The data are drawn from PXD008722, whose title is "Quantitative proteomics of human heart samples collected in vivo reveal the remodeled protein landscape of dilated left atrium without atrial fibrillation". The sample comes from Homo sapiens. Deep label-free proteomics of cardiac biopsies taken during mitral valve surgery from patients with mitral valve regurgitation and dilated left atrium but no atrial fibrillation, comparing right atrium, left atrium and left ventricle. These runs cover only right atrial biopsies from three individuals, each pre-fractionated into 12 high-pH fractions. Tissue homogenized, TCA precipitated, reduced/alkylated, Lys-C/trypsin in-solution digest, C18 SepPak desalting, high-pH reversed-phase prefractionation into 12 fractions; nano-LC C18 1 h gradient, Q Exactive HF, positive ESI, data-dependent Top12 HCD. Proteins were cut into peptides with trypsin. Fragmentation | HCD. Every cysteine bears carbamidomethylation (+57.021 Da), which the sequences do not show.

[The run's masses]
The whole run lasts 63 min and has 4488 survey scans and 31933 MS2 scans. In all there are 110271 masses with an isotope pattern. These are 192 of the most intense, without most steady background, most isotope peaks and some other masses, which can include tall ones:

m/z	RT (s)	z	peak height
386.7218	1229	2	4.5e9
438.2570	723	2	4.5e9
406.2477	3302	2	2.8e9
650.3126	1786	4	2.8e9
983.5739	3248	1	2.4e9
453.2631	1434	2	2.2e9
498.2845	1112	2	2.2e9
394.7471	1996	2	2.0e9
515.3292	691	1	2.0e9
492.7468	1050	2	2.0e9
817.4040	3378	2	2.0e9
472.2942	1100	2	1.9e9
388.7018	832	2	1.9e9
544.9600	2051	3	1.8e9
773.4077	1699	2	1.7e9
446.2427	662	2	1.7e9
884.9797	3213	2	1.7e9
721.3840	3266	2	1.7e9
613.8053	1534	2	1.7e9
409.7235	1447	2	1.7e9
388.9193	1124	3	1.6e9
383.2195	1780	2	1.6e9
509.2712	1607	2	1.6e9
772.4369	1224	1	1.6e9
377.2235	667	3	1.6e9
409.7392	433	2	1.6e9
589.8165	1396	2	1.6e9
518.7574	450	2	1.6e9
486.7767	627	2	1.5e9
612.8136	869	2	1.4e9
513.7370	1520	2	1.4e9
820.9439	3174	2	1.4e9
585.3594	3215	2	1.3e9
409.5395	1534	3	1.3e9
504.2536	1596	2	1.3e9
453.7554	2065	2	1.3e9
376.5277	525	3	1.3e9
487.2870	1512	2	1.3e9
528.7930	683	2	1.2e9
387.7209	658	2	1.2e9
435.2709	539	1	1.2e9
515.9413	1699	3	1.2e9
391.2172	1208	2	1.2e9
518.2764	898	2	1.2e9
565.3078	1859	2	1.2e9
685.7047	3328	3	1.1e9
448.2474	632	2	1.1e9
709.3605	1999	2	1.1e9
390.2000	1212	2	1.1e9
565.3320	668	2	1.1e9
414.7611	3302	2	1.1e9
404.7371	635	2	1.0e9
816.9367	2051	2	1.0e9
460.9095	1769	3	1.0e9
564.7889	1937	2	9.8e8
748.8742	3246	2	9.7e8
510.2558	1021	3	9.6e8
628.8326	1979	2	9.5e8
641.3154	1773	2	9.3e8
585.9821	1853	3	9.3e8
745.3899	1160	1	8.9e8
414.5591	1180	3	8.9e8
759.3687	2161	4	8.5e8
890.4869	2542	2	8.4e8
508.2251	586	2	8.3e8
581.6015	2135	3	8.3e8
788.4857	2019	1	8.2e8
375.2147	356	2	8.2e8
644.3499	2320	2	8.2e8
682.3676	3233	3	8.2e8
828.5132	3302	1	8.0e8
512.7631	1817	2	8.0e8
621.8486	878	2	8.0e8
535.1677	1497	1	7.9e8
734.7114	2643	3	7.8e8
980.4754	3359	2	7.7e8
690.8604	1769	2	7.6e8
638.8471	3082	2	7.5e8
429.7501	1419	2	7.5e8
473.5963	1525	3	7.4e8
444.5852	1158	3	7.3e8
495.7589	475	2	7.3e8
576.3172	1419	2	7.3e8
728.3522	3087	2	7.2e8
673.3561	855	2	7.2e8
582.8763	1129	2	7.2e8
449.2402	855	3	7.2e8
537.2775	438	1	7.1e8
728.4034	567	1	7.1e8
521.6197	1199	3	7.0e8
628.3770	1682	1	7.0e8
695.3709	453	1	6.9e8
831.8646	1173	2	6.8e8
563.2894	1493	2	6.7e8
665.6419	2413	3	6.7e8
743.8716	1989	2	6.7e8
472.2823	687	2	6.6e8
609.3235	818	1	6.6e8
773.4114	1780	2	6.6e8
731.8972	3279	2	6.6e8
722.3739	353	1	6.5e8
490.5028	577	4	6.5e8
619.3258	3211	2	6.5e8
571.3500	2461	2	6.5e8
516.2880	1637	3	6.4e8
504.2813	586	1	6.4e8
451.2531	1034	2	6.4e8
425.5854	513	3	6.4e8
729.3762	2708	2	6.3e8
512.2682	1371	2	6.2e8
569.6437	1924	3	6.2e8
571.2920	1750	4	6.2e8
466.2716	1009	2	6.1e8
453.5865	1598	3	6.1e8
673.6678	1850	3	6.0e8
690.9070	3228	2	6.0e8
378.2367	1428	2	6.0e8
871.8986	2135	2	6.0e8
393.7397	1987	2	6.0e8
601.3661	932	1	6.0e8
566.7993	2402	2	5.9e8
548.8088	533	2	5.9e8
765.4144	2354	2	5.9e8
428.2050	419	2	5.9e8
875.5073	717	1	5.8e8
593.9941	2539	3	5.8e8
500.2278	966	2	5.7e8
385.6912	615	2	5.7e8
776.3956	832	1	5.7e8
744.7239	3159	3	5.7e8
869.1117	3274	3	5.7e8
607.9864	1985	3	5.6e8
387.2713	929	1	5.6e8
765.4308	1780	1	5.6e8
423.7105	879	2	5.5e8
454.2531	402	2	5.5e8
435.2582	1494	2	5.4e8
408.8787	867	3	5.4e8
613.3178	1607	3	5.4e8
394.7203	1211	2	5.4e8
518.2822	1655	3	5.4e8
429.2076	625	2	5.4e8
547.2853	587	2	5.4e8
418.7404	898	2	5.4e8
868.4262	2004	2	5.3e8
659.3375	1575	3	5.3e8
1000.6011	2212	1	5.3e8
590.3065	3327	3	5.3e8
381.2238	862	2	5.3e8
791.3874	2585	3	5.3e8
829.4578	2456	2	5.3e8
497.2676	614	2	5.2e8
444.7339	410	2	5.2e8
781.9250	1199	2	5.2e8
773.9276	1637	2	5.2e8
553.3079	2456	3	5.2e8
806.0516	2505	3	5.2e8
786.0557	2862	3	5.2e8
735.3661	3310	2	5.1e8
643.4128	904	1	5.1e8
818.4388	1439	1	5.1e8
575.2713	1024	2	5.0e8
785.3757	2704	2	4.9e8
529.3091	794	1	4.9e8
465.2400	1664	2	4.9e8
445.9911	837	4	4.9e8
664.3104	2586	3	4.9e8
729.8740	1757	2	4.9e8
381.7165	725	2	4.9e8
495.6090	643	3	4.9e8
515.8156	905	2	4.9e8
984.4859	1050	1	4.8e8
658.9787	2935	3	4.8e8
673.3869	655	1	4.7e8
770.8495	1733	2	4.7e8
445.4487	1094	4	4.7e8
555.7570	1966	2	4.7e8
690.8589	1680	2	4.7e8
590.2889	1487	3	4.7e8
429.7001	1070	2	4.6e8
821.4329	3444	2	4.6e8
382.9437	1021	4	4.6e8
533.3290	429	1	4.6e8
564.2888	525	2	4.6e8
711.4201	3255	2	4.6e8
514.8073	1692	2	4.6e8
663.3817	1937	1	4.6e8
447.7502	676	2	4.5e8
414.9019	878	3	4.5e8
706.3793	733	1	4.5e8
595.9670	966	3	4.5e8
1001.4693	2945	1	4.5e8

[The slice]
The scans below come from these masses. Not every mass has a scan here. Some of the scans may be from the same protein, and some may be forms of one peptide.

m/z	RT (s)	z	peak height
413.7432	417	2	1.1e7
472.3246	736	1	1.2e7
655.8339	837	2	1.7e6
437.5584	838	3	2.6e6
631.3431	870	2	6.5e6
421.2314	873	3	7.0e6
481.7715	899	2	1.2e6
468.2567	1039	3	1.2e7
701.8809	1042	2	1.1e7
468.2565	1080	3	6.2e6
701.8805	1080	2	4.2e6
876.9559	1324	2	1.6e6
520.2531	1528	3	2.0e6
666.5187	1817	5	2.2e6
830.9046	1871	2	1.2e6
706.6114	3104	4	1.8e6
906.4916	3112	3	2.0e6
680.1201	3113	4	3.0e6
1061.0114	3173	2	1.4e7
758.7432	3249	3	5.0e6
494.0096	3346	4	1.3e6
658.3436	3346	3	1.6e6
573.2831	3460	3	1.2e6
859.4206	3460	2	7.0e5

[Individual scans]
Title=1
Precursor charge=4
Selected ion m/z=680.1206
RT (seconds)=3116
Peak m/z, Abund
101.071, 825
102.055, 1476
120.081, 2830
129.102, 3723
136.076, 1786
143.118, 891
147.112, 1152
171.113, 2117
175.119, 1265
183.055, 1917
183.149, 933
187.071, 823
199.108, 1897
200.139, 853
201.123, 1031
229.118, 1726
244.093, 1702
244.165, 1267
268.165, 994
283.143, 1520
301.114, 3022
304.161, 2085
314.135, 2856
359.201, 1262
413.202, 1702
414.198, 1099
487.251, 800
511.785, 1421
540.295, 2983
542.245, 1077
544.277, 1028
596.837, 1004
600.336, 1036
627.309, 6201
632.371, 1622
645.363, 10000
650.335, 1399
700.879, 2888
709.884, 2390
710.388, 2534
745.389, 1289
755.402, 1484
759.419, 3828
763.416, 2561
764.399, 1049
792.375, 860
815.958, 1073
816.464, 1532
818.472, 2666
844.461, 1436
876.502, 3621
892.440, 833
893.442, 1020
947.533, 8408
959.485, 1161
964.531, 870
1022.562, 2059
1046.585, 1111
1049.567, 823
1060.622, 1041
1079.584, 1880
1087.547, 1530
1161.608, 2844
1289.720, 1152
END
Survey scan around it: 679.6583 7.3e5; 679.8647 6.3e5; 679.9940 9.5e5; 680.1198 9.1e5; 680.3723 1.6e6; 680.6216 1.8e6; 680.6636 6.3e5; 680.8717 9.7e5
Possible peptides:
1. AKK[+100.0160]M[+15.9949]GLVDQLVEPLGPGLKPPEER, 80%
2. AK[+100.0160]KM[+15.9949]GLVDQLVEPLGPGLKPPEER, 10%
These differ only in where the modification sits.
Fragments explained for the first candidate:
101.071	imm Q
102.055	imm E
175.119	y1
200.139	b2
268.165	internal-PLG
304.161	y2
511.785	y9^2+
540.295	y10^2+
544.277	b9^2+
596.837	y11^2+
627.309	y5
645.363	y12^2+
700.879	y13-H2O^2+
709.884	y13^2+
710.388	y13^2+ iso1
745.389	b6
755.402	y6
759.419	y14^2+
815.958	y15^2+
816.464	a7
844.461	b7
959.485	b8
1022.562	y9
1079.584	y10
1087.547	b9
1289.720	y12

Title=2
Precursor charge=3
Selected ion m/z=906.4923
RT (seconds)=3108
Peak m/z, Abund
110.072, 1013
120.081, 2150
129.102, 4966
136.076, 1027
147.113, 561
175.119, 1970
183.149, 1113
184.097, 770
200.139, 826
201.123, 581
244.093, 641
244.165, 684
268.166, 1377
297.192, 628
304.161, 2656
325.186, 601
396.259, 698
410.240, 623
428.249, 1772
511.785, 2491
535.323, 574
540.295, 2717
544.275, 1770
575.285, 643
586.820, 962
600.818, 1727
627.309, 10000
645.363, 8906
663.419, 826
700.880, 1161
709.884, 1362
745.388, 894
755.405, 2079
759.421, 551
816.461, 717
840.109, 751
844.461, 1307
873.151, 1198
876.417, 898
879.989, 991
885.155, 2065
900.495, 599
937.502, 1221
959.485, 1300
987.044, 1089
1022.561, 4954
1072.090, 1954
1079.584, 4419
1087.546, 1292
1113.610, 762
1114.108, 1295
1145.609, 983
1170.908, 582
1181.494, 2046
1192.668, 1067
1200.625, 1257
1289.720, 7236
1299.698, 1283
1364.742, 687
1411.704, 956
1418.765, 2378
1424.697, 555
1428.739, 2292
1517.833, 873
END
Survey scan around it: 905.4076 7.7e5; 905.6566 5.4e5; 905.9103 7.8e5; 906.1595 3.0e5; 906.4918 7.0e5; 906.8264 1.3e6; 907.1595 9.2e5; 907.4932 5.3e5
Possible peptides:
1. AKK[+100.0160]M[+15.9949]GLVDQLVEPLGPGLKPPEER, 85%
2. AK[+100.0160]KM[+15.9949]GLVDQLVEPLGPGLKPPEER, 5%
These differ only in where the modification sits.
Fragments explained for the first candidate:
175.119	y1
200.139	b2
244.093	internal-DQ
268.166	internal-PLG
304.161	y2
325.186	internal-LGPG
396.259	internal-PGLK
410.240	b3-H2O
428.249	b3
511.785	y9^2+
535.323	internal-PLGPGL
540.295	y10^2+
544.275	b9^2+
575.285	b4
600.818	b10^2+
627.309	y5
645.363	y12^2+
700.880	y13-H2O^2+
709.884	y13^2+
745.388	b6
755.405	y6
759.421	y14^2+
816.461	a7
840.109	y22^3+
844.461	b7
879.989	y16^2+
885.155	prec-CH4SO^3+
937.502	y17^2+
959.485	b8
987.044	y18^2+
1022.561	y9
1072.090	y20^2+
1079.584	y10
1087.546	b9
1113.610	y21-CH4SO^2+
1114.108	y21-CH4SO^2+ iso1
1145.609	y21^2+
1192.668	y11
1200.625	b10
1289.720	y12
1299.698	b11
1364.742	b12-CH4SO
1411.704	b12-NH3
1418.765	y13
1428.739	b12
1517.833	y14

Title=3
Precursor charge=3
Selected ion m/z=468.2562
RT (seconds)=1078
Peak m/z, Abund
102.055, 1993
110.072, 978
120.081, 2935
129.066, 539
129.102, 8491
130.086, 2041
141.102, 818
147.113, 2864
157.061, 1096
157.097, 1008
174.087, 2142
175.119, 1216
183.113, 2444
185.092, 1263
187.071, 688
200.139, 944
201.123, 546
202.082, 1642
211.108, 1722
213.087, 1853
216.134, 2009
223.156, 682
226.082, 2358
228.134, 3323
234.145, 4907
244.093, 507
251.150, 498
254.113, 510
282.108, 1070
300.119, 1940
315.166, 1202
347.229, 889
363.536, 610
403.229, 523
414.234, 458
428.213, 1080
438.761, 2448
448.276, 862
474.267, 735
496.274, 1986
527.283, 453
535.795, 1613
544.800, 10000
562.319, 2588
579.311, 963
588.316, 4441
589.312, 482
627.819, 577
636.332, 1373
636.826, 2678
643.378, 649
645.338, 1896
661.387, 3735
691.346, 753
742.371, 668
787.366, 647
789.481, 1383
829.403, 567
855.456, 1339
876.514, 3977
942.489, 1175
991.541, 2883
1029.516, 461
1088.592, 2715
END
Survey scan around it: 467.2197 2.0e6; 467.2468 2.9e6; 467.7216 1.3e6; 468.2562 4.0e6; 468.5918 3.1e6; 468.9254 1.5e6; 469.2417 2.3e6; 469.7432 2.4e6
Possible peptides:
1. INSPN[+0.9840]SKVNTLSK, 99%
Peaks accounted for:
129.102	y1-H2O
130.086	y1-NH3
147.113	y1
157.097	internal-SP-CO
174.087	internal-NS-CO
183.113	internal-LS-H2O
185.092	internal-SP
200.139	a2
201.123	internal-LS
202.082	internal-NS
211.108	b2-NH3
213.087	internal-PN[+0.9840]
216.134	y2-H2O
228.134	b2
234.145	y2
282.108	internal-SPN[+0.9840]-H2O
300.119	internal-SPN[+0.9840]
315.166	b3
347.229	y3
363.536	y10^3+
428.213	internal-PN[+0.9840]SK
438.761	y8^2+
448.276	y4
496.274	y9^2+
527.283	internal-PN[+0.9840]SKV
535.795	y10-H2O^2+
544.800	y10^2+
562.319	y5
579.311	y11-H2O^2+
588.316	y11^2+
636.332	y12-H2O^2+
636.826	y12-NH3^2+
643.378	y6-H2O
645.338	y12^2+
661.387	y6
742.371	b7
789.481	y7
876.514	y8
991.541	y9
1088.592	y10

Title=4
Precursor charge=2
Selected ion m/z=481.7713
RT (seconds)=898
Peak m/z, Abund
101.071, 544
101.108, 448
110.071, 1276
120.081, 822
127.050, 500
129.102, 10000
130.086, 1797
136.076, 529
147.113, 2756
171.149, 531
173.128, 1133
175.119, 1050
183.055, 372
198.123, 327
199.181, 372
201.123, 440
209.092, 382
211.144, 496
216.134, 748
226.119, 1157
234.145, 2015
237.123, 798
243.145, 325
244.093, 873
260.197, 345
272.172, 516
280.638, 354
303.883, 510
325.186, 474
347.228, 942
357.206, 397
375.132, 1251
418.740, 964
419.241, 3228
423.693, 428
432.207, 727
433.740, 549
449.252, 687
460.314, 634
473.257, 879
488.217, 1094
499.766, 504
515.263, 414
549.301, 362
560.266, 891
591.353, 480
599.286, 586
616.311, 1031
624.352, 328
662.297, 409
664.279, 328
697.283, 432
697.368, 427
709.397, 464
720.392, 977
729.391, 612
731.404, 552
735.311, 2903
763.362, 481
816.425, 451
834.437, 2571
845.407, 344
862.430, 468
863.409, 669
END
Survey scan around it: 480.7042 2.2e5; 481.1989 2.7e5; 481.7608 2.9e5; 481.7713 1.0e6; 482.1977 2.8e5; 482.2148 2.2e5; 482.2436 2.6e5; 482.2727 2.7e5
Possible peptides:
1. KNEMLLSK, 99%
Peaks accounted for:
101.108	a1
129.102	y1-H2O
130.086	y1-NH3
147.113	y1
216.134	y2-H2O
226.119	b2-NH3
234.145	y2
243.145	b2
347.228	y3
375.132	internal-NEM
460.314	y4
473.257	prec-NH3^2+
488.217	internal-NEML
591.353	y5
599.286	b5-NH3
616.311	b5
720.392	y6
729.391	b6
816.425	b7
834.437	y7

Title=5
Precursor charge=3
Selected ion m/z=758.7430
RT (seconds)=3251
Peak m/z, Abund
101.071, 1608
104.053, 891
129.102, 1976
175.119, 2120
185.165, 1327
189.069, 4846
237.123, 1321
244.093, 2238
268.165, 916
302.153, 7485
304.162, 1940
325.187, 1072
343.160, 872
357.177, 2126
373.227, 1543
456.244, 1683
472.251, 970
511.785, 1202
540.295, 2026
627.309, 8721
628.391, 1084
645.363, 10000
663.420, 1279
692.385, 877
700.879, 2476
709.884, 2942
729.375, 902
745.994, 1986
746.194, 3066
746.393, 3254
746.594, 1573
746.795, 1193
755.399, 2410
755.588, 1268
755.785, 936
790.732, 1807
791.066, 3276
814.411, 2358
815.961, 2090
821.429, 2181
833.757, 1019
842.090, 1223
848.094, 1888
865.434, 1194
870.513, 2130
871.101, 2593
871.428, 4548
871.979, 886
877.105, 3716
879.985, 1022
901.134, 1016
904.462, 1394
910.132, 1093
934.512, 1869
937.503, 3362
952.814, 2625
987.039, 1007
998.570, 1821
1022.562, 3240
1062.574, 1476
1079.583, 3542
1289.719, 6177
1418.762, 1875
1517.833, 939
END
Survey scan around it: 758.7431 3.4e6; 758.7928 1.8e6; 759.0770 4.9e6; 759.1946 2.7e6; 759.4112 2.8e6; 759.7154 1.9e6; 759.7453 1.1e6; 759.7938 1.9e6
Compared with scan 2, the neutral mass is about 443.25 Da lighter. Shared peaks include scan 2's y12, y12^2+, y13, y13^2+, y14, y16^2+, y17^2+ and y18^2+.
Possible peptides:
1. MGLVDQLVEPLGPGLKPPEER, 99%
Peaks accounted for:
101.071	imm Q
104.053	imm M
175.119	y1
189.069	b2
244.093	internal-DQ
268.165	internal-PLG
302.153	b3
304.162	y2
325.187	internal-LGPG
343.160	internal-VDQ
357.177	internal-DQL
456.244	internal-LVDQ
511.785	y9^2+
540.295	y10^2+
627.309	y5
645.363	y12^2+
700.879	y13-H2O^2+
709.884	y13^2+
755.399	y6
815.961	y15^2+
879.985	y16^2+
937.503	y17^2+
987.039	y18^2+
1022.562	y9
1079.583	y10
1289.719	y12
1418.762	y13
1517.833	y14

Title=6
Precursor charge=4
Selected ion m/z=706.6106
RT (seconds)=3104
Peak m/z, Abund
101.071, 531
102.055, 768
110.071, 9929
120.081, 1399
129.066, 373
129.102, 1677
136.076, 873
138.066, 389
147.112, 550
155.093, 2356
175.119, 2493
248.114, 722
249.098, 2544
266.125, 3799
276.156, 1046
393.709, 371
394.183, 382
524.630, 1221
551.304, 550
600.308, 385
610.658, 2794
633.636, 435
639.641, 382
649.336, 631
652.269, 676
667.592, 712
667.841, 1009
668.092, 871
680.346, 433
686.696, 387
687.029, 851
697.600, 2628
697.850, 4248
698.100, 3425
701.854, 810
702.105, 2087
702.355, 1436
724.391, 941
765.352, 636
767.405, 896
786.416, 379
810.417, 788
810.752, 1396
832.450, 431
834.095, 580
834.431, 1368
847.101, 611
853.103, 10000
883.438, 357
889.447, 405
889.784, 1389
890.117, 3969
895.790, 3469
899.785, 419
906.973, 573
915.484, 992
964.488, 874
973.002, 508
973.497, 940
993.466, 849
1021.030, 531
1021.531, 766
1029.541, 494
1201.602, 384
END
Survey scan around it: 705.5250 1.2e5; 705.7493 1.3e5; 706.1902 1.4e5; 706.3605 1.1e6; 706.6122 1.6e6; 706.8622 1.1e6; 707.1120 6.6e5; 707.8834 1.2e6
Possible peptides:
1. HQGAEELLDEESRIHATLLEYGRR at M+1, 99%
Peaks accounted for:
101.071	imm Q
102.055	imm E
110.071	imm H
129.066	internal-GA
136.076	imm Y
175.119	y1
248.114	b2-H2O
249.098	b2-NH3
266.125	b2
276.156	y4^2+
394.183	b4
524.630	y13^3+
551.304	y4
610.658	y15^3+
639.641	b17^3+
652.269	b6
680.346	y5
686.696	y17^3+
687.029	y17^3+ iso1
701.854	prec-H2O^4+
702.105	prec-NH3^4+
702.355	prec-NH3^4+ iso1
724.391	y18^3+
765.352	b7
767.405	y19^3+
810.417	y20^3+
810.752	y20^3+ iso1
834.095	y21^3+
834.431	y21^3+ iso1
853.103	y22^3+
883.438	b23^3+
895.790	y23^3+
906.973	y15-NH3^2+
915.484	y15^2+
964.488	y16-NH3^2+
973.002	y16^2+
973.497	y16^2+ iso1
993.466	b9
1021.030	y17-NH3^2+
1021.531	y17-NH3^2+ iso1
1029.541	y17^2+

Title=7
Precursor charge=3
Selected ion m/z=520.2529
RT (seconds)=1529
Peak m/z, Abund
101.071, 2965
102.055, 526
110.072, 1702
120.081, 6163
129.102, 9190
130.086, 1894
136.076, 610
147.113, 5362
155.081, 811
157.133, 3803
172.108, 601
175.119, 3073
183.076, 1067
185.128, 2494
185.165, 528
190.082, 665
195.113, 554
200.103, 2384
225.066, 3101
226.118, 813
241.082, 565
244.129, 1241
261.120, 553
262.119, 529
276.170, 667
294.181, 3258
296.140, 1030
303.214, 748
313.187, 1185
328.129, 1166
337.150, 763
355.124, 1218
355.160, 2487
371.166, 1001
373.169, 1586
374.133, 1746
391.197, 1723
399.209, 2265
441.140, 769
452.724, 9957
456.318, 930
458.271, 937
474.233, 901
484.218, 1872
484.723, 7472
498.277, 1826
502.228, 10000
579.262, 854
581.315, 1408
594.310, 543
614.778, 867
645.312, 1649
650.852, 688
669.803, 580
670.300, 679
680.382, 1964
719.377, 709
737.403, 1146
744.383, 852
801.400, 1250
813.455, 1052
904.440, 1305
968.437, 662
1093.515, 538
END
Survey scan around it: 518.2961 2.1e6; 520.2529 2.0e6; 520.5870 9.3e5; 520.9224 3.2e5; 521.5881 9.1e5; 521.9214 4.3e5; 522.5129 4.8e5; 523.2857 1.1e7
Possible peptides: none found

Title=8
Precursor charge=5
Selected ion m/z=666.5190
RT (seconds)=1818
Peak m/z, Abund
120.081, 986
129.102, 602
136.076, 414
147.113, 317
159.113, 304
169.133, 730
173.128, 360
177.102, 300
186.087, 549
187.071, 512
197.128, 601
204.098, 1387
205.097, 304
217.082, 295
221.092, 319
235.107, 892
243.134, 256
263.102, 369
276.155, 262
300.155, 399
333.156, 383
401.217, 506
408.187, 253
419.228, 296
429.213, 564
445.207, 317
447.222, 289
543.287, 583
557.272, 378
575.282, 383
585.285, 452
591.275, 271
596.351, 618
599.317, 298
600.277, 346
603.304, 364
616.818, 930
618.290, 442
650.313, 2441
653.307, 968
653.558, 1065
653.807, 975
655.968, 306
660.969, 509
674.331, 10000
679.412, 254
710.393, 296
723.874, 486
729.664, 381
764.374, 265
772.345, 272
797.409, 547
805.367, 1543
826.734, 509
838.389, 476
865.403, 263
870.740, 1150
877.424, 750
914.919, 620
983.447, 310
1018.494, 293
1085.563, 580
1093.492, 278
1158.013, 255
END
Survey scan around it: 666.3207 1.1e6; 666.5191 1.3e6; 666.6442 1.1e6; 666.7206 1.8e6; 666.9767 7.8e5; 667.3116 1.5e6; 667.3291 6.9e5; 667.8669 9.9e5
Possible peptides:
1. SIM[+15.9949]AAAGVPVVEGYHGEDQSDQCLKEHARR at M+2, 90%
Peaks accounted for:
136.076	imm Y
173.128	a2
591.275	y14^3+
599.317	y9^2+
600.277	b7-H2O
618.290	b7
655.968	y16^3+
764.374	y12^2+
772.345	y19^3+
805.367	y20^3+
838.389	y21^3+
870.740	y22^3+
914.919	y15^2+
983.447	y16^2+
1093.492	y18^2+
1158.013	y19^2+

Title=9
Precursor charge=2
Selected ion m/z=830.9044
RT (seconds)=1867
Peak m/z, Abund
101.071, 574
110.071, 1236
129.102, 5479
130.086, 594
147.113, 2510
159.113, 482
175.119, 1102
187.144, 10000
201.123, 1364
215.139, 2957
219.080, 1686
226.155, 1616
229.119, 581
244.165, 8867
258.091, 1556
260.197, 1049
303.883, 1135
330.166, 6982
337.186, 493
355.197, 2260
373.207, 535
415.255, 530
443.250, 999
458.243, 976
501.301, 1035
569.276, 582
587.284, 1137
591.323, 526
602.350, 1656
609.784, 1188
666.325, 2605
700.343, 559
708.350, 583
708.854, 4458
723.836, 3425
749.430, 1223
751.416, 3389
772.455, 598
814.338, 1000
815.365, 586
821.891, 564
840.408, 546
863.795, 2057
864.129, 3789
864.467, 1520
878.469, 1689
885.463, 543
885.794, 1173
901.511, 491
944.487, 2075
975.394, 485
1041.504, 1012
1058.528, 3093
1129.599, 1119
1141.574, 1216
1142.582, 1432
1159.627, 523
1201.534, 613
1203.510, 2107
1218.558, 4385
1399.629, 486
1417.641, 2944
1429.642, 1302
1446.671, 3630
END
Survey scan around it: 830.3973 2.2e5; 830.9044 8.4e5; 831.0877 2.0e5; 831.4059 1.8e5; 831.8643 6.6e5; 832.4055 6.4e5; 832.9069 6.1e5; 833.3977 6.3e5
Possible peptides:
1. TIDLCNNPMTKEPK, 99%
Peaks accounted for:
129.102	y1-H2O
130.086	y1-NH3
147.113	y1
187.144	a2
201.123	internal-ID-CO
215.139	b2
226.155	y2-H2O
229.119	internal-ID
244.165	y2
330.166	b3
355.197	y3-H2O
373.207	y3
415.255	a4
443.250	b4
458.243	internal-PMTK
501.301	y4
587.284	internal-PMTKE
602.350	y5
609.784	y10^2+
666.325	y11^2+
723.836	y12^2+
814.338	b7-NH3
944.487	y8
1041.504	y9-NH3
1058.528	y9
1201.534	y10-NH3
1218.558	y10
1399.629	b12-H2O
1417.641	b12
1429.642	y12-NH3
1446.671	y12

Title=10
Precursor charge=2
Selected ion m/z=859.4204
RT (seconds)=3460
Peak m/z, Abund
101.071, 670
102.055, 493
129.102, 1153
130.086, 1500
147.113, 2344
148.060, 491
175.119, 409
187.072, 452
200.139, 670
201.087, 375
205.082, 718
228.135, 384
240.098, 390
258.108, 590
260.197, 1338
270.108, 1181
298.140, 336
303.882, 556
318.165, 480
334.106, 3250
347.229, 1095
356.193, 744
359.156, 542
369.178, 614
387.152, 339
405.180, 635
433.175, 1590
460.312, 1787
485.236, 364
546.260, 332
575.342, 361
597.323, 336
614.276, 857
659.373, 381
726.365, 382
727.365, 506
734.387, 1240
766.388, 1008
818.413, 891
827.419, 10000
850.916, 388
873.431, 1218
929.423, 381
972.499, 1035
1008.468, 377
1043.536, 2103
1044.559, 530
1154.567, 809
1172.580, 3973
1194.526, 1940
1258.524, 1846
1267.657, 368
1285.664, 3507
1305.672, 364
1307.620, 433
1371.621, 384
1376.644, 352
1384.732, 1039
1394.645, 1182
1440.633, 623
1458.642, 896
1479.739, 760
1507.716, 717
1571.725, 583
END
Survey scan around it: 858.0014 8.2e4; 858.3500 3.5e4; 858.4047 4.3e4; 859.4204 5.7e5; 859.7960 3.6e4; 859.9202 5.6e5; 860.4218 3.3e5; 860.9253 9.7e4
Possible peptides:
1. ADM[+15.9949]VIEAVFEDLSLK with a sodium ion in place of a proton (+21.982 Da) (unlocalised), 90%
Peaks accounted for:
102.055	imm E
129.102	y1-H2O
130.086	y1-NH3
147.113	y1
187.072	b2
201.087	internal-EA
260.197	y2
270.108	b3-CH4SO
334.106	b3
347.229	y3
369.178	b4-CH4SO
405.180	a4
433.175	b4
460.312	y4
546.260	b5
575.342	y5
726.365	y6
734.387	y13-CH4SO^2+
766.388	y13^2+
827.419	prec-CH4SO^2+
873.431	y7
972.499	y8
1043.536	y9
1154.567	y10-H2O
1172.580	y10
1194.526	b11-CH4SO
1258.524	b11
1267.657	y11-H2O
1285.664	y11
1307.620	b12-CH4SO
1371.621	b12
1384.732	y12
1394.645	b13-CH4SO
1440.633	b13-H2O
1458.642	b13
1571.725	b14

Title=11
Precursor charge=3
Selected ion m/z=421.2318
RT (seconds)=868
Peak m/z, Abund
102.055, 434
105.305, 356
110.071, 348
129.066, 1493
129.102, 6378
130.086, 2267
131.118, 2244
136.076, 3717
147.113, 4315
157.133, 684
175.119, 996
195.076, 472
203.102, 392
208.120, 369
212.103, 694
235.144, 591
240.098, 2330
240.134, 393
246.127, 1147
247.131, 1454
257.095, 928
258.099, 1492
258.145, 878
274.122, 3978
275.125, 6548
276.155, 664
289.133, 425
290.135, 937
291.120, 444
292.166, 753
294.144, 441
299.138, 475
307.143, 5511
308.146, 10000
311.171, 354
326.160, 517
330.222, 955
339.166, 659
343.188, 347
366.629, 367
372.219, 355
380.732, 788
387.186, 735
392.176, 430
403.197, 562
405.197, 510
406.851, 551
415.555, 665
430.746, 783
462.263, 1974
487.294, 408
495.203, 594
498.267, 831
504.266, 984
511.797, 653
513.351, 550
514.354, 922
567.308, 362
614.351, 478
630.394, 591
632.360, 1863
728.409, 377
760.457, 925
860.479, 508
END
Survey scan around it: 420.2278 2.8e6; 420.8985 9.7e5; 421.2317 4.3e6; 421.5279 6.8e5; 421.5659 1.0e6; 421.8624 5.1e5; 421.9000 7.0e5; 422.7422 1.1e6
Possible peptides:
1. [-17.0265]-QQVYKKVEEK, 99%
Peaks accounted for:
102.055	imm E
129.102	y1-H2O
130.086	y1-NH3
136.076	imm Y
147.113	y1
203.102	y3^2+
212.103	a2
240.098	b2
258.145	y2-H2O
276.155	y2
311.171	a3
339.166	b3
372.219	y6-NH3^2+
380.732	y6^2+
387.186	y3-H2O
405.197	y3
415.555	prec-NH3^3+
462.263	y7^2+
504.266	y4
511.797	y8^2+
567.308	y9-NH3^2+
614.351	y5-H2O
632.360	y5
760.457	y6

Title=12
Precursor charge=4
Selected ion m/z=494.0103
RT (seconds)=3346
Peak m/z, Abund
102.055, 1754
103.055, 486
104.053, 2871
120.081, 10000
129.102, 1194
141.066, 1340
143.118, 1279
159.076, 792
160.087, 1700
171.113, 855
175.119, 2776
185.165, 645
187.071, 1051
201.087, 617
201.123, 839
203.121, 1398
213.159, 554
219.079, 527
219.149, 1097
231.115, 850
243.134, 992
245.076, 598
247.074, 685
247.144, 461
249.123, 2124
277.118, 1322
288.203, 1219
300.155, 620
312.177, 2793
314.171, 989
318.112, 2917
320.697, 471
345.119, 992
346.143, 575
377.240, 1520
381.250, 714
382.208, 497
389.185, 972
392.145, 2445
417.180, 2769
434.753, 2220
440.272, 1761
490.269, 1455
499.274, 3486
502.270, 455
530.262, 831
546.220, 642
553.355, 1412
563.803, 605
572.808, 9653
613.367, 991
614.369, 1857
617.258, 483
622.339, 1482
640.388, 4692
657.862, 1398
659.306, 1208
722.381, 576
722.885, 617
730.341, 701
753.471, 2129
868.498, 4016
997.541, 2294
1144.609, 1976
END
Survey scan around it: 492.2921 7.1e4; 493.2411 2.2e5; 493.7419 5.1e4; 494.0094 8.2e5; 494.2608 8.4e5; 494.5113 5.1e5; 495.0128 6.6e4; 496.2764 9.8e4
Possible peptides:
1. ADMVIEAVFEDLSLKHR, 99%
Peaks accounted for:
102.055	imm E
104.053	imm M
120.081	imm F
143.118	internal-AV-CO
159.076	a2
171.113	internal-AV
175.119	y1
185.165	internal-VI-CO
187.071	b2
201.087	internal-EA
201.123	internal-LS
203.121	internal-MV-CO
213.159	internal-VI
219.079	internal-DM-CO
219.149	internal-VF-CO
231.115	internal-MV
243.134	internal-IE
245.076	internal-ED
247.074	internal-DM
247.144	internal-VF
249.123	internal-FE-CO
277.118	internal-FE
300.155	internal-EAV
312.177	y2
314.171	internal-IEA
318.112	b3
320.697	y5^2+
346.143	internal-DMV
377.240	y6^2+
382.208	y9^3+
389.185	a4
392.145	internal-FED
417.180	b4
434.753	y7^2+
440.272	y3
490.269	y8-H2O^2+
499.274	y8^2+
502.270	a5
530.262	b5
553.355	y4
563.803	y9-H2O^2+
572.808	y9^2+
622.339	y10^2+
640.388	y5
657.862	y11^2+
659.306	b6
722.381	y12^2+
722.885	y12^2+ iso1
730.341	b7
753.471	y6
868.498	y7
997.541	y8
1144.609	y9

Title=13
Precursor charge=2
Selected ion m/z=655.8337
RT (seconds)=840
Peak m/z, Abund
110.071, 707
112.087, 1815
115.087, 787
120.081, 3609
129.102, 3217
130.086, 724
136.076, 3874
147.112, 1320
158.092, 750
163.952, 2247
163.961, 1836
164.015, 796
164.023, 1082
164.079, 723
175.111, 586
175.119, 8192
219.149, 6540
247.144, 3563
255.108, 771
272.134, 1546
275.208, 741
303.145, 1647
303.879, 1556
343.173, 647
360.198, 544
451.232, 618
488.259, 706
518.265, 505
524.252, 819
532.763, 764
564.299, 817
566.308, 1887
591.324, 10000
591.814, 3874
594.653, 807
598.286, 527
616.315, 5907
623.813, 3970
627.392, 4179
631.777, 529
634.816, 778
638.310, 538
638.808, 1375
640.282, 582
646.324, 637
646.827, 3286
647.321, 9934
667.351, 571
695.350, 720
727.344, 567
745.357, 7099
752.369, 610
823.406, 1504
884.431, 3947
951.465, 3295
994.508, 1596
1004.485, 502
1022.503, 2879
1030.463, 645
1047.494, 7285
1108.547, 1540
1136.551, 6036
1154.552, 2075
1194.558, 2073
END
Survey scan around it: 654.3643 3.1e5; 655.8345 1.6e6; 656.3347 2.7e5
Possible peptides:
1. VFYREGAQANR, 99%
Peaks accounted for:
112.087	imm R-NH3
120.081	imm F
136.076	imm Y
158.092	y1-NH3
175.119	y1
219.149	a2
247.144	b2
272.134	y2-NH3
343.173	y3-NH3
360.198	y3
451.232	y8^2+
488.259	y4
524.252	y9-NH3^2+
532.763	y9^2+
566.308	b4
616.315	y6
646.827	prec-H2O^2+
647.321	prec-NH3^2+
667.351	a5
695.350	b5
727.344	y7-H2O
745.357	y7
752.369	b6
823.406	b7
884.431	y8-NH3
951.465	b8
994.508	a9
1004.485	b9-H2O
1022.503	b9
1047.494	y9-NH3
1108.547	a10
1136.551	b10
1194.558	y10-NH3

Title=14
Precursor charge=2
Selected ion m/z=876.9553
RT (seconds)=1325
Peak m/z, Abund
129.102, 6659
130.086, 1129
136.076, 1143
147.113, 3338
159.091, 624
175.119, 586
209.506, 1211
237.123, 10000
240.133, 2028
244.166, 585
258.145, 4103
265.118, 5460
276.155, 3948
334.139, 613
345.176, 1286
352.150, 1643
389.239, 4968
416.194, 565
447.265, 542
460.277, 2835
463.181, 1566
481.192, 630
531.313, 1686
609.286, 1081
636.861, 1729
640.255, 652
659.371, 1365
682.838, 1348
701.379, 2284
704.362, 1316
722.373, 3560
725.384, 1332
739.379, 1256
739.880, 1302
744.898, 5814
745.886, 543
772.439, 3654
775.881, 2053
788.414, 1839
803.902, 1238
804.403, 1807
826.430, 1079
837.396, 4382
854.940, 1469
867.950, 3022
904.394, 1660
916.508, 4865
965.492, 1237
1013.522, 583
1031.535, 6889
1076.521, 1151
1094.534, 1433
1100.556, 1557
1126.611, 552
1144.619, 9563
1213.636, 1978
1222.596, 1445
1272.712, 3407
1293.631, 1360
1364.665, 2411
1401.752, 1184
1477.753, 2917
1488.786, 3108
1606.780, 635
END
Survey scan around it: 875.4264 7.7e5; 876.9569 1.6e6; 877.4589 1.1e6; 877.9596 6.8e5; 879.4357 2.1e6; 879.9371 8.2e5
Possible peptides:
1. TYSEKLDKEQAALEK, 99%
Peaks accounted for:
129.102	y1-H2O
130.086	y1-NH3
136.076	imm Y
147.113	y1
237.123	a2
258.145	y2-H2O
265.118	b2
276.155	y2
334.139	b3-H2O
345.176	internal-SEK
352.150	b3
389.239	y3
460.277	y4
463.181	b4-H2O
481.192	b4
531.313	y5
609.286	b5
636.861	y11^2+
659.371	y6
682.838	b12^2+
701.379	y12^2+
704.362	b6-H2O
722.373	b6
739.379	b13^2+
739.880	b13^2+ iso1
744.898	y13^2+
788.414	y7
803.902	b14^2+
804.403	b14^2+ iso1
826.430	y14^2+
837.396	b7
867.950	prec-H2O^2+
916.508	y8
965.492	b8
1013.522	y9-H2O
1031.535	y9
1076.521	b9-H2O
1094.534	b9
1126.611	y10-H2O
1144.619	y10
1222.596	b10
1272.712	y11
1293.631	b11
1364.665	b12
1401.752	y12
1477.753	b13
1488.786	y13
1606.780	b14

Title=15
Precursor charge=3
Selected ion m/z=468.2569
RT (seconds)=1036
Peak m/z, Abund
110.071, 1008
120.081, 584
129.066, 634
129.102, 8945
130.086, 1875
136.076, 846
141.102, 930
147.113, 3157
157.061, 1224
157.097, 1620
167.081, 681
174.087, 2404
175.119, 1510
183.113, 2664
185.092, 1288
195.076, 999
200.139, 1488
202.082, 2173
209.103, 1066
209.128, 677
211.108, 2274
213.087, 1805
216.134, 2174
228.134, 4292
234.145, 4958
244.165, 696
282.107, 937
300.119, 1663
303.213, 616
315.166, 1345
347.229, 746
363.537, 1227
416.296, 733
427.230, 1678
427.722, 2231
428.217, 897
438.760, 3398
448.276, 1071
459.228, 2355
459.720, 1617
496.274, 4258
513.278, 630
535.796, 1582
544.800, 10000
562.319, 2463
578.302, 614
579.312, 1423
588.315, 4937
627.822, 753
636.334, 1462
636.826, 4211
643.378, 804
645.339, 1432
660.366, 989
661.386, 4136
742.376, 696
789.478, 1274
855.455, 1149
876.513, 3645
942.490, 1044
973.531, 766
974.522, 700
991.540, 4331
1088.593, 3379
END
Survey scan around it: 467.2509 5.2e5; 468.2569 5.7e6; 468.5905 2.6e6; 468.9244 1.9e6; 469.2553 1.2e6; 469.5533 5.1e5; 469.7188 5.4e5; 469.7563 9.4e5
The same precursor as scan 3. Recurring here: scan 3's y8^2+, y9, y9^2+, y10, y10^2+, y10^3+, y11^2+ and y12^2+.
Possible peptides:
1. INSPN[+0.9840]SKVNTLSK, 99%
Peaks accounted for:
129.102	y1-H2O
130.086	y1-NH3
147.113	y1
157.097	internal-SP-CO
167.081	internal-SP-H2O
174.087	internal-NS-CO
185.092	internal-SP
200.139	a2
202.082	internal-NS
211.108	b2-NH3
213.087	internal-PN[+0.9840]
216.134	y2-H2O
228.134	b2
234.145	y2
282.107	internal-SPN[+0.9840]-H2O
300.119	internal-SPN[+0.9840]
315.166	b3
347.229	y3
363.537	y10^3+
428.217	internal-PN[+0.9840]SK
438.760	y8^2+
448.276	y4
496.274	y9^2+
535.796	y10-H2O^2+
544.800	y10^2+
562.319	y5
579.312	y11-H2O^2+
588.315	y11^2+
636.334	y12-H2O^2+
636.826	y12-NH3^2+
643.378	y6-H2O
645.339	y12^2+
661.386	y6
742.376	b7
789.478	y7
876.513	y8
973.531	y9-H2O
974.522	y9-NH3
991.540	y9
1088.593	y10

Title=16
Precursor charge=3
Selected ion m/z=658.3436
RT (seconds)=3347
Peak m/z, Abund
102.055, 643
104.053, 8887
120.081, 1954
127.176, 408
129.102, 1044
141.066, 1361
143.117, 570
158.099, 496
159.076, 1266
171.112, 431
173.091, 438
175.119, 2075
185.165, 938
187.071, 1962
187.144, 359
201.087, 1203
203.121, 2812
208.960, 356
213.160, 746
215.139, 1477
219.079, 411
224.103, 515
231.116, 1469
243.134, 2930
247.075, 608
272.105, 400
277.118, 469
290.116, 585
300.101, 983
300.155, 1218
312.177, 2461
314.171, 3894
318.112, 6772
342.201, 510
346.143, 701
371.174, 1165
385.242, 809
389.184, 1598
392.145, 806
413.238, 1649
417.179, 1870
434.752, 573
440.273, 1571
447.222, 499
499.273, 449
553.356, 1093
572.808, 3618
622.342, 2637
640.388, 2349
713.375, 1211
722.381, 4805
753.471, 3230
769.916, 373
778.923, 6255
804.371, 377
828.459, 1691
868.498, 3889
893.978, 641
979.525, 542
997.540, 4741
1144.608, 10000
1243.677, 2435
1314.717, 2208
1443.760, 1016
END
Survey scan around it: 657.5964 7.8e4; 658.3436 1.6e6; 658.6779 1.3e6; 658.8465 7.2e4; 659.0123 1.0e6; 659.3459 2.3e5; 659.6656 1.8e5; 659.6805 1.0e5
The same neutral mass as scan 12, in a different charge state and at about the same time. The peaks in common include scan 12's y7, y7^2+, y8, y8^2+, y9, y9^2+, y10^2+ and y12^2+.
Possible peptides:
1. ADMVIEAVFEDLSLKHR, 99%
Peaks accounted for:
102.055	imm E
104.053	imm M
120.081	imm F
143.117	internal-AV-CO
159.076	a2
171.112	internal-AV
173.091	internal-EA-CO
175.119	y1
185.165	internal-VI-CO
187.071	b2
201.087	internal-EA
203.121	internal-MV-CO
213.160	internal-VI
215.139	internal-IE-CO
219.079	internal-DM-CO
231.116	internal-MV
243.134	internal-IE
247.075	internal-DM
277.118	internal-FE
290.116	a3
300.101	b3-H2O
300.155	internal-EAV
312.177	y2
314.171	internal-IEA
318.112	b3
342.201	internal-VIE
346.143	internal-DMV
389.184	a4
392.145	internal-FED
413.238	internal-VIEA
417.179	b4
434.752	y7^2+
440.273	y3
447.222	internal-EAVF
499.273	y8^2+
553.356	y4
572.808	y9^2+
622.342	y10^2+
640.388	y5
713.375	y12-H2O^2+
722.381	y12^2+
753.471	y6
769.916	y13-H2O^2+
778.923	y13^2+
828.459	y14^2+
868.498	y7
893.978	y15^2+
979.525	y8-H2O
997.540	y8
1144.608	y9
1243.677	y10
1314.717	y11
1443.760	y12

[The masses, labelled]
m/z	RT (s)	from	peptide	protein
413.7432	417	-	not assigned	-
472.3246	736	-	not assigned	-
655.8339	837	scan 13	VFYREGAQANR	MCCC1
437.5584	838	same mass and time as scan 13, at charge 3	VFYREGAQANR	MCCC1
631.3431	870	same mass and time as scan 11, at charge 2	[-17.0265]-QQVYKKVEEK	HADHA
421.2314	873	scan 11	[-17.0265]-QQVYKKVEEK	HADHA
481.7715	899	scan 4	KNEMLLSK	CCDC93
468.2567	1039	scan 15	INSPN[+0.9840]SKVNTLSK	HADHA
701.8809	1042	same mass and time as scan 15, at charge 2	INSPN[+0.9840]SKVNTLSK	HADHA
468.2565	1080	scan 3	INSPN[+0.9840]SKVNTLSK	HADHA
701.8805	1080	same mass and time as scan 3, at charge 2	INSPN[+0.9840]SKVNTLSK	HADHA
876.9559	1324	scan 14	TYSEKLDKEQAALEK	CCDC93
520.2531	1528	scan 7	not assigned	-
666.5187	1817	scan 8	SIM[+15.9949]AAAGVPVVEGYHGEDQSDQCLKEHARR at M+2	MCCC1
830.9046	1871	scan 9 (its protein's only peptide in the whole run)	TIDLCNNPMTKEPK	UGGT1 (rests on one peptide)
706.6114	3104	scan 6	HQGAEELLDEESRIHATLLEYGRR at M+1	CCDC93
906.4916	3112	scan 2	AKK[+100.0160]M[+15.9949]GLVDQLVEPLGPGLKPPEER (site uncertain)	HADHA
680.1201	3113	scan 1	AKK[+100.0160]M[+15.9949]GLVDQLVEPLGPGLKPPEER (site uncertain)	HADHA
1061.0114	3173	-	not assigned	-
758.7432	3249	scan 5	MGLVDQLVEPLGPGLKPPEER	HADHA
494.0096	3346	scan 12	ADMVIEAVFEDLSLKHR	HADHA
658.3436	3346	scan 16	ADMVIEAVFEDLSLKHR	HADHA
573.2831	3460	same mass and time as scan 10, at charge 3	ADM[+15.9949]VIEAVFEDLSLK + a sodium ion in place of a proton (+21.982 Da) (site open)	HADHA
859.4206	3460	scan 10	ADM[+15.9949]VIEAVFEDLSLK plus a sodium ion in place of a proton (+21.982 Da), site not determined	HADHA

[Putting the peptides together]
- Scans 1, 2, 3, 5, 10, 11, 12, 15 and 16: 6 peptides of Trifunctional enzyme subunit alpha, mitochondrial (HADHA, P40939). These scans cover residues 54-66, 212-235, 280-289 and 441-457 of its 763 residues.
- Scans 4, 6 and 14: 3 peptides of Coiled-coil domain-containing protein 93 (CCDC93, Q567U6). These scans cover residues 185-208, 359-373 and 618-625 of its 631 residues.
- Scans 8 and 13: 2 peptides of Methylcrotonoyl-CoA carboxylase subunit alpha, mitochondrial (MCCC1, Q96RQ3). These scans cover residues 168-197 and 697-707 of its 725 residues.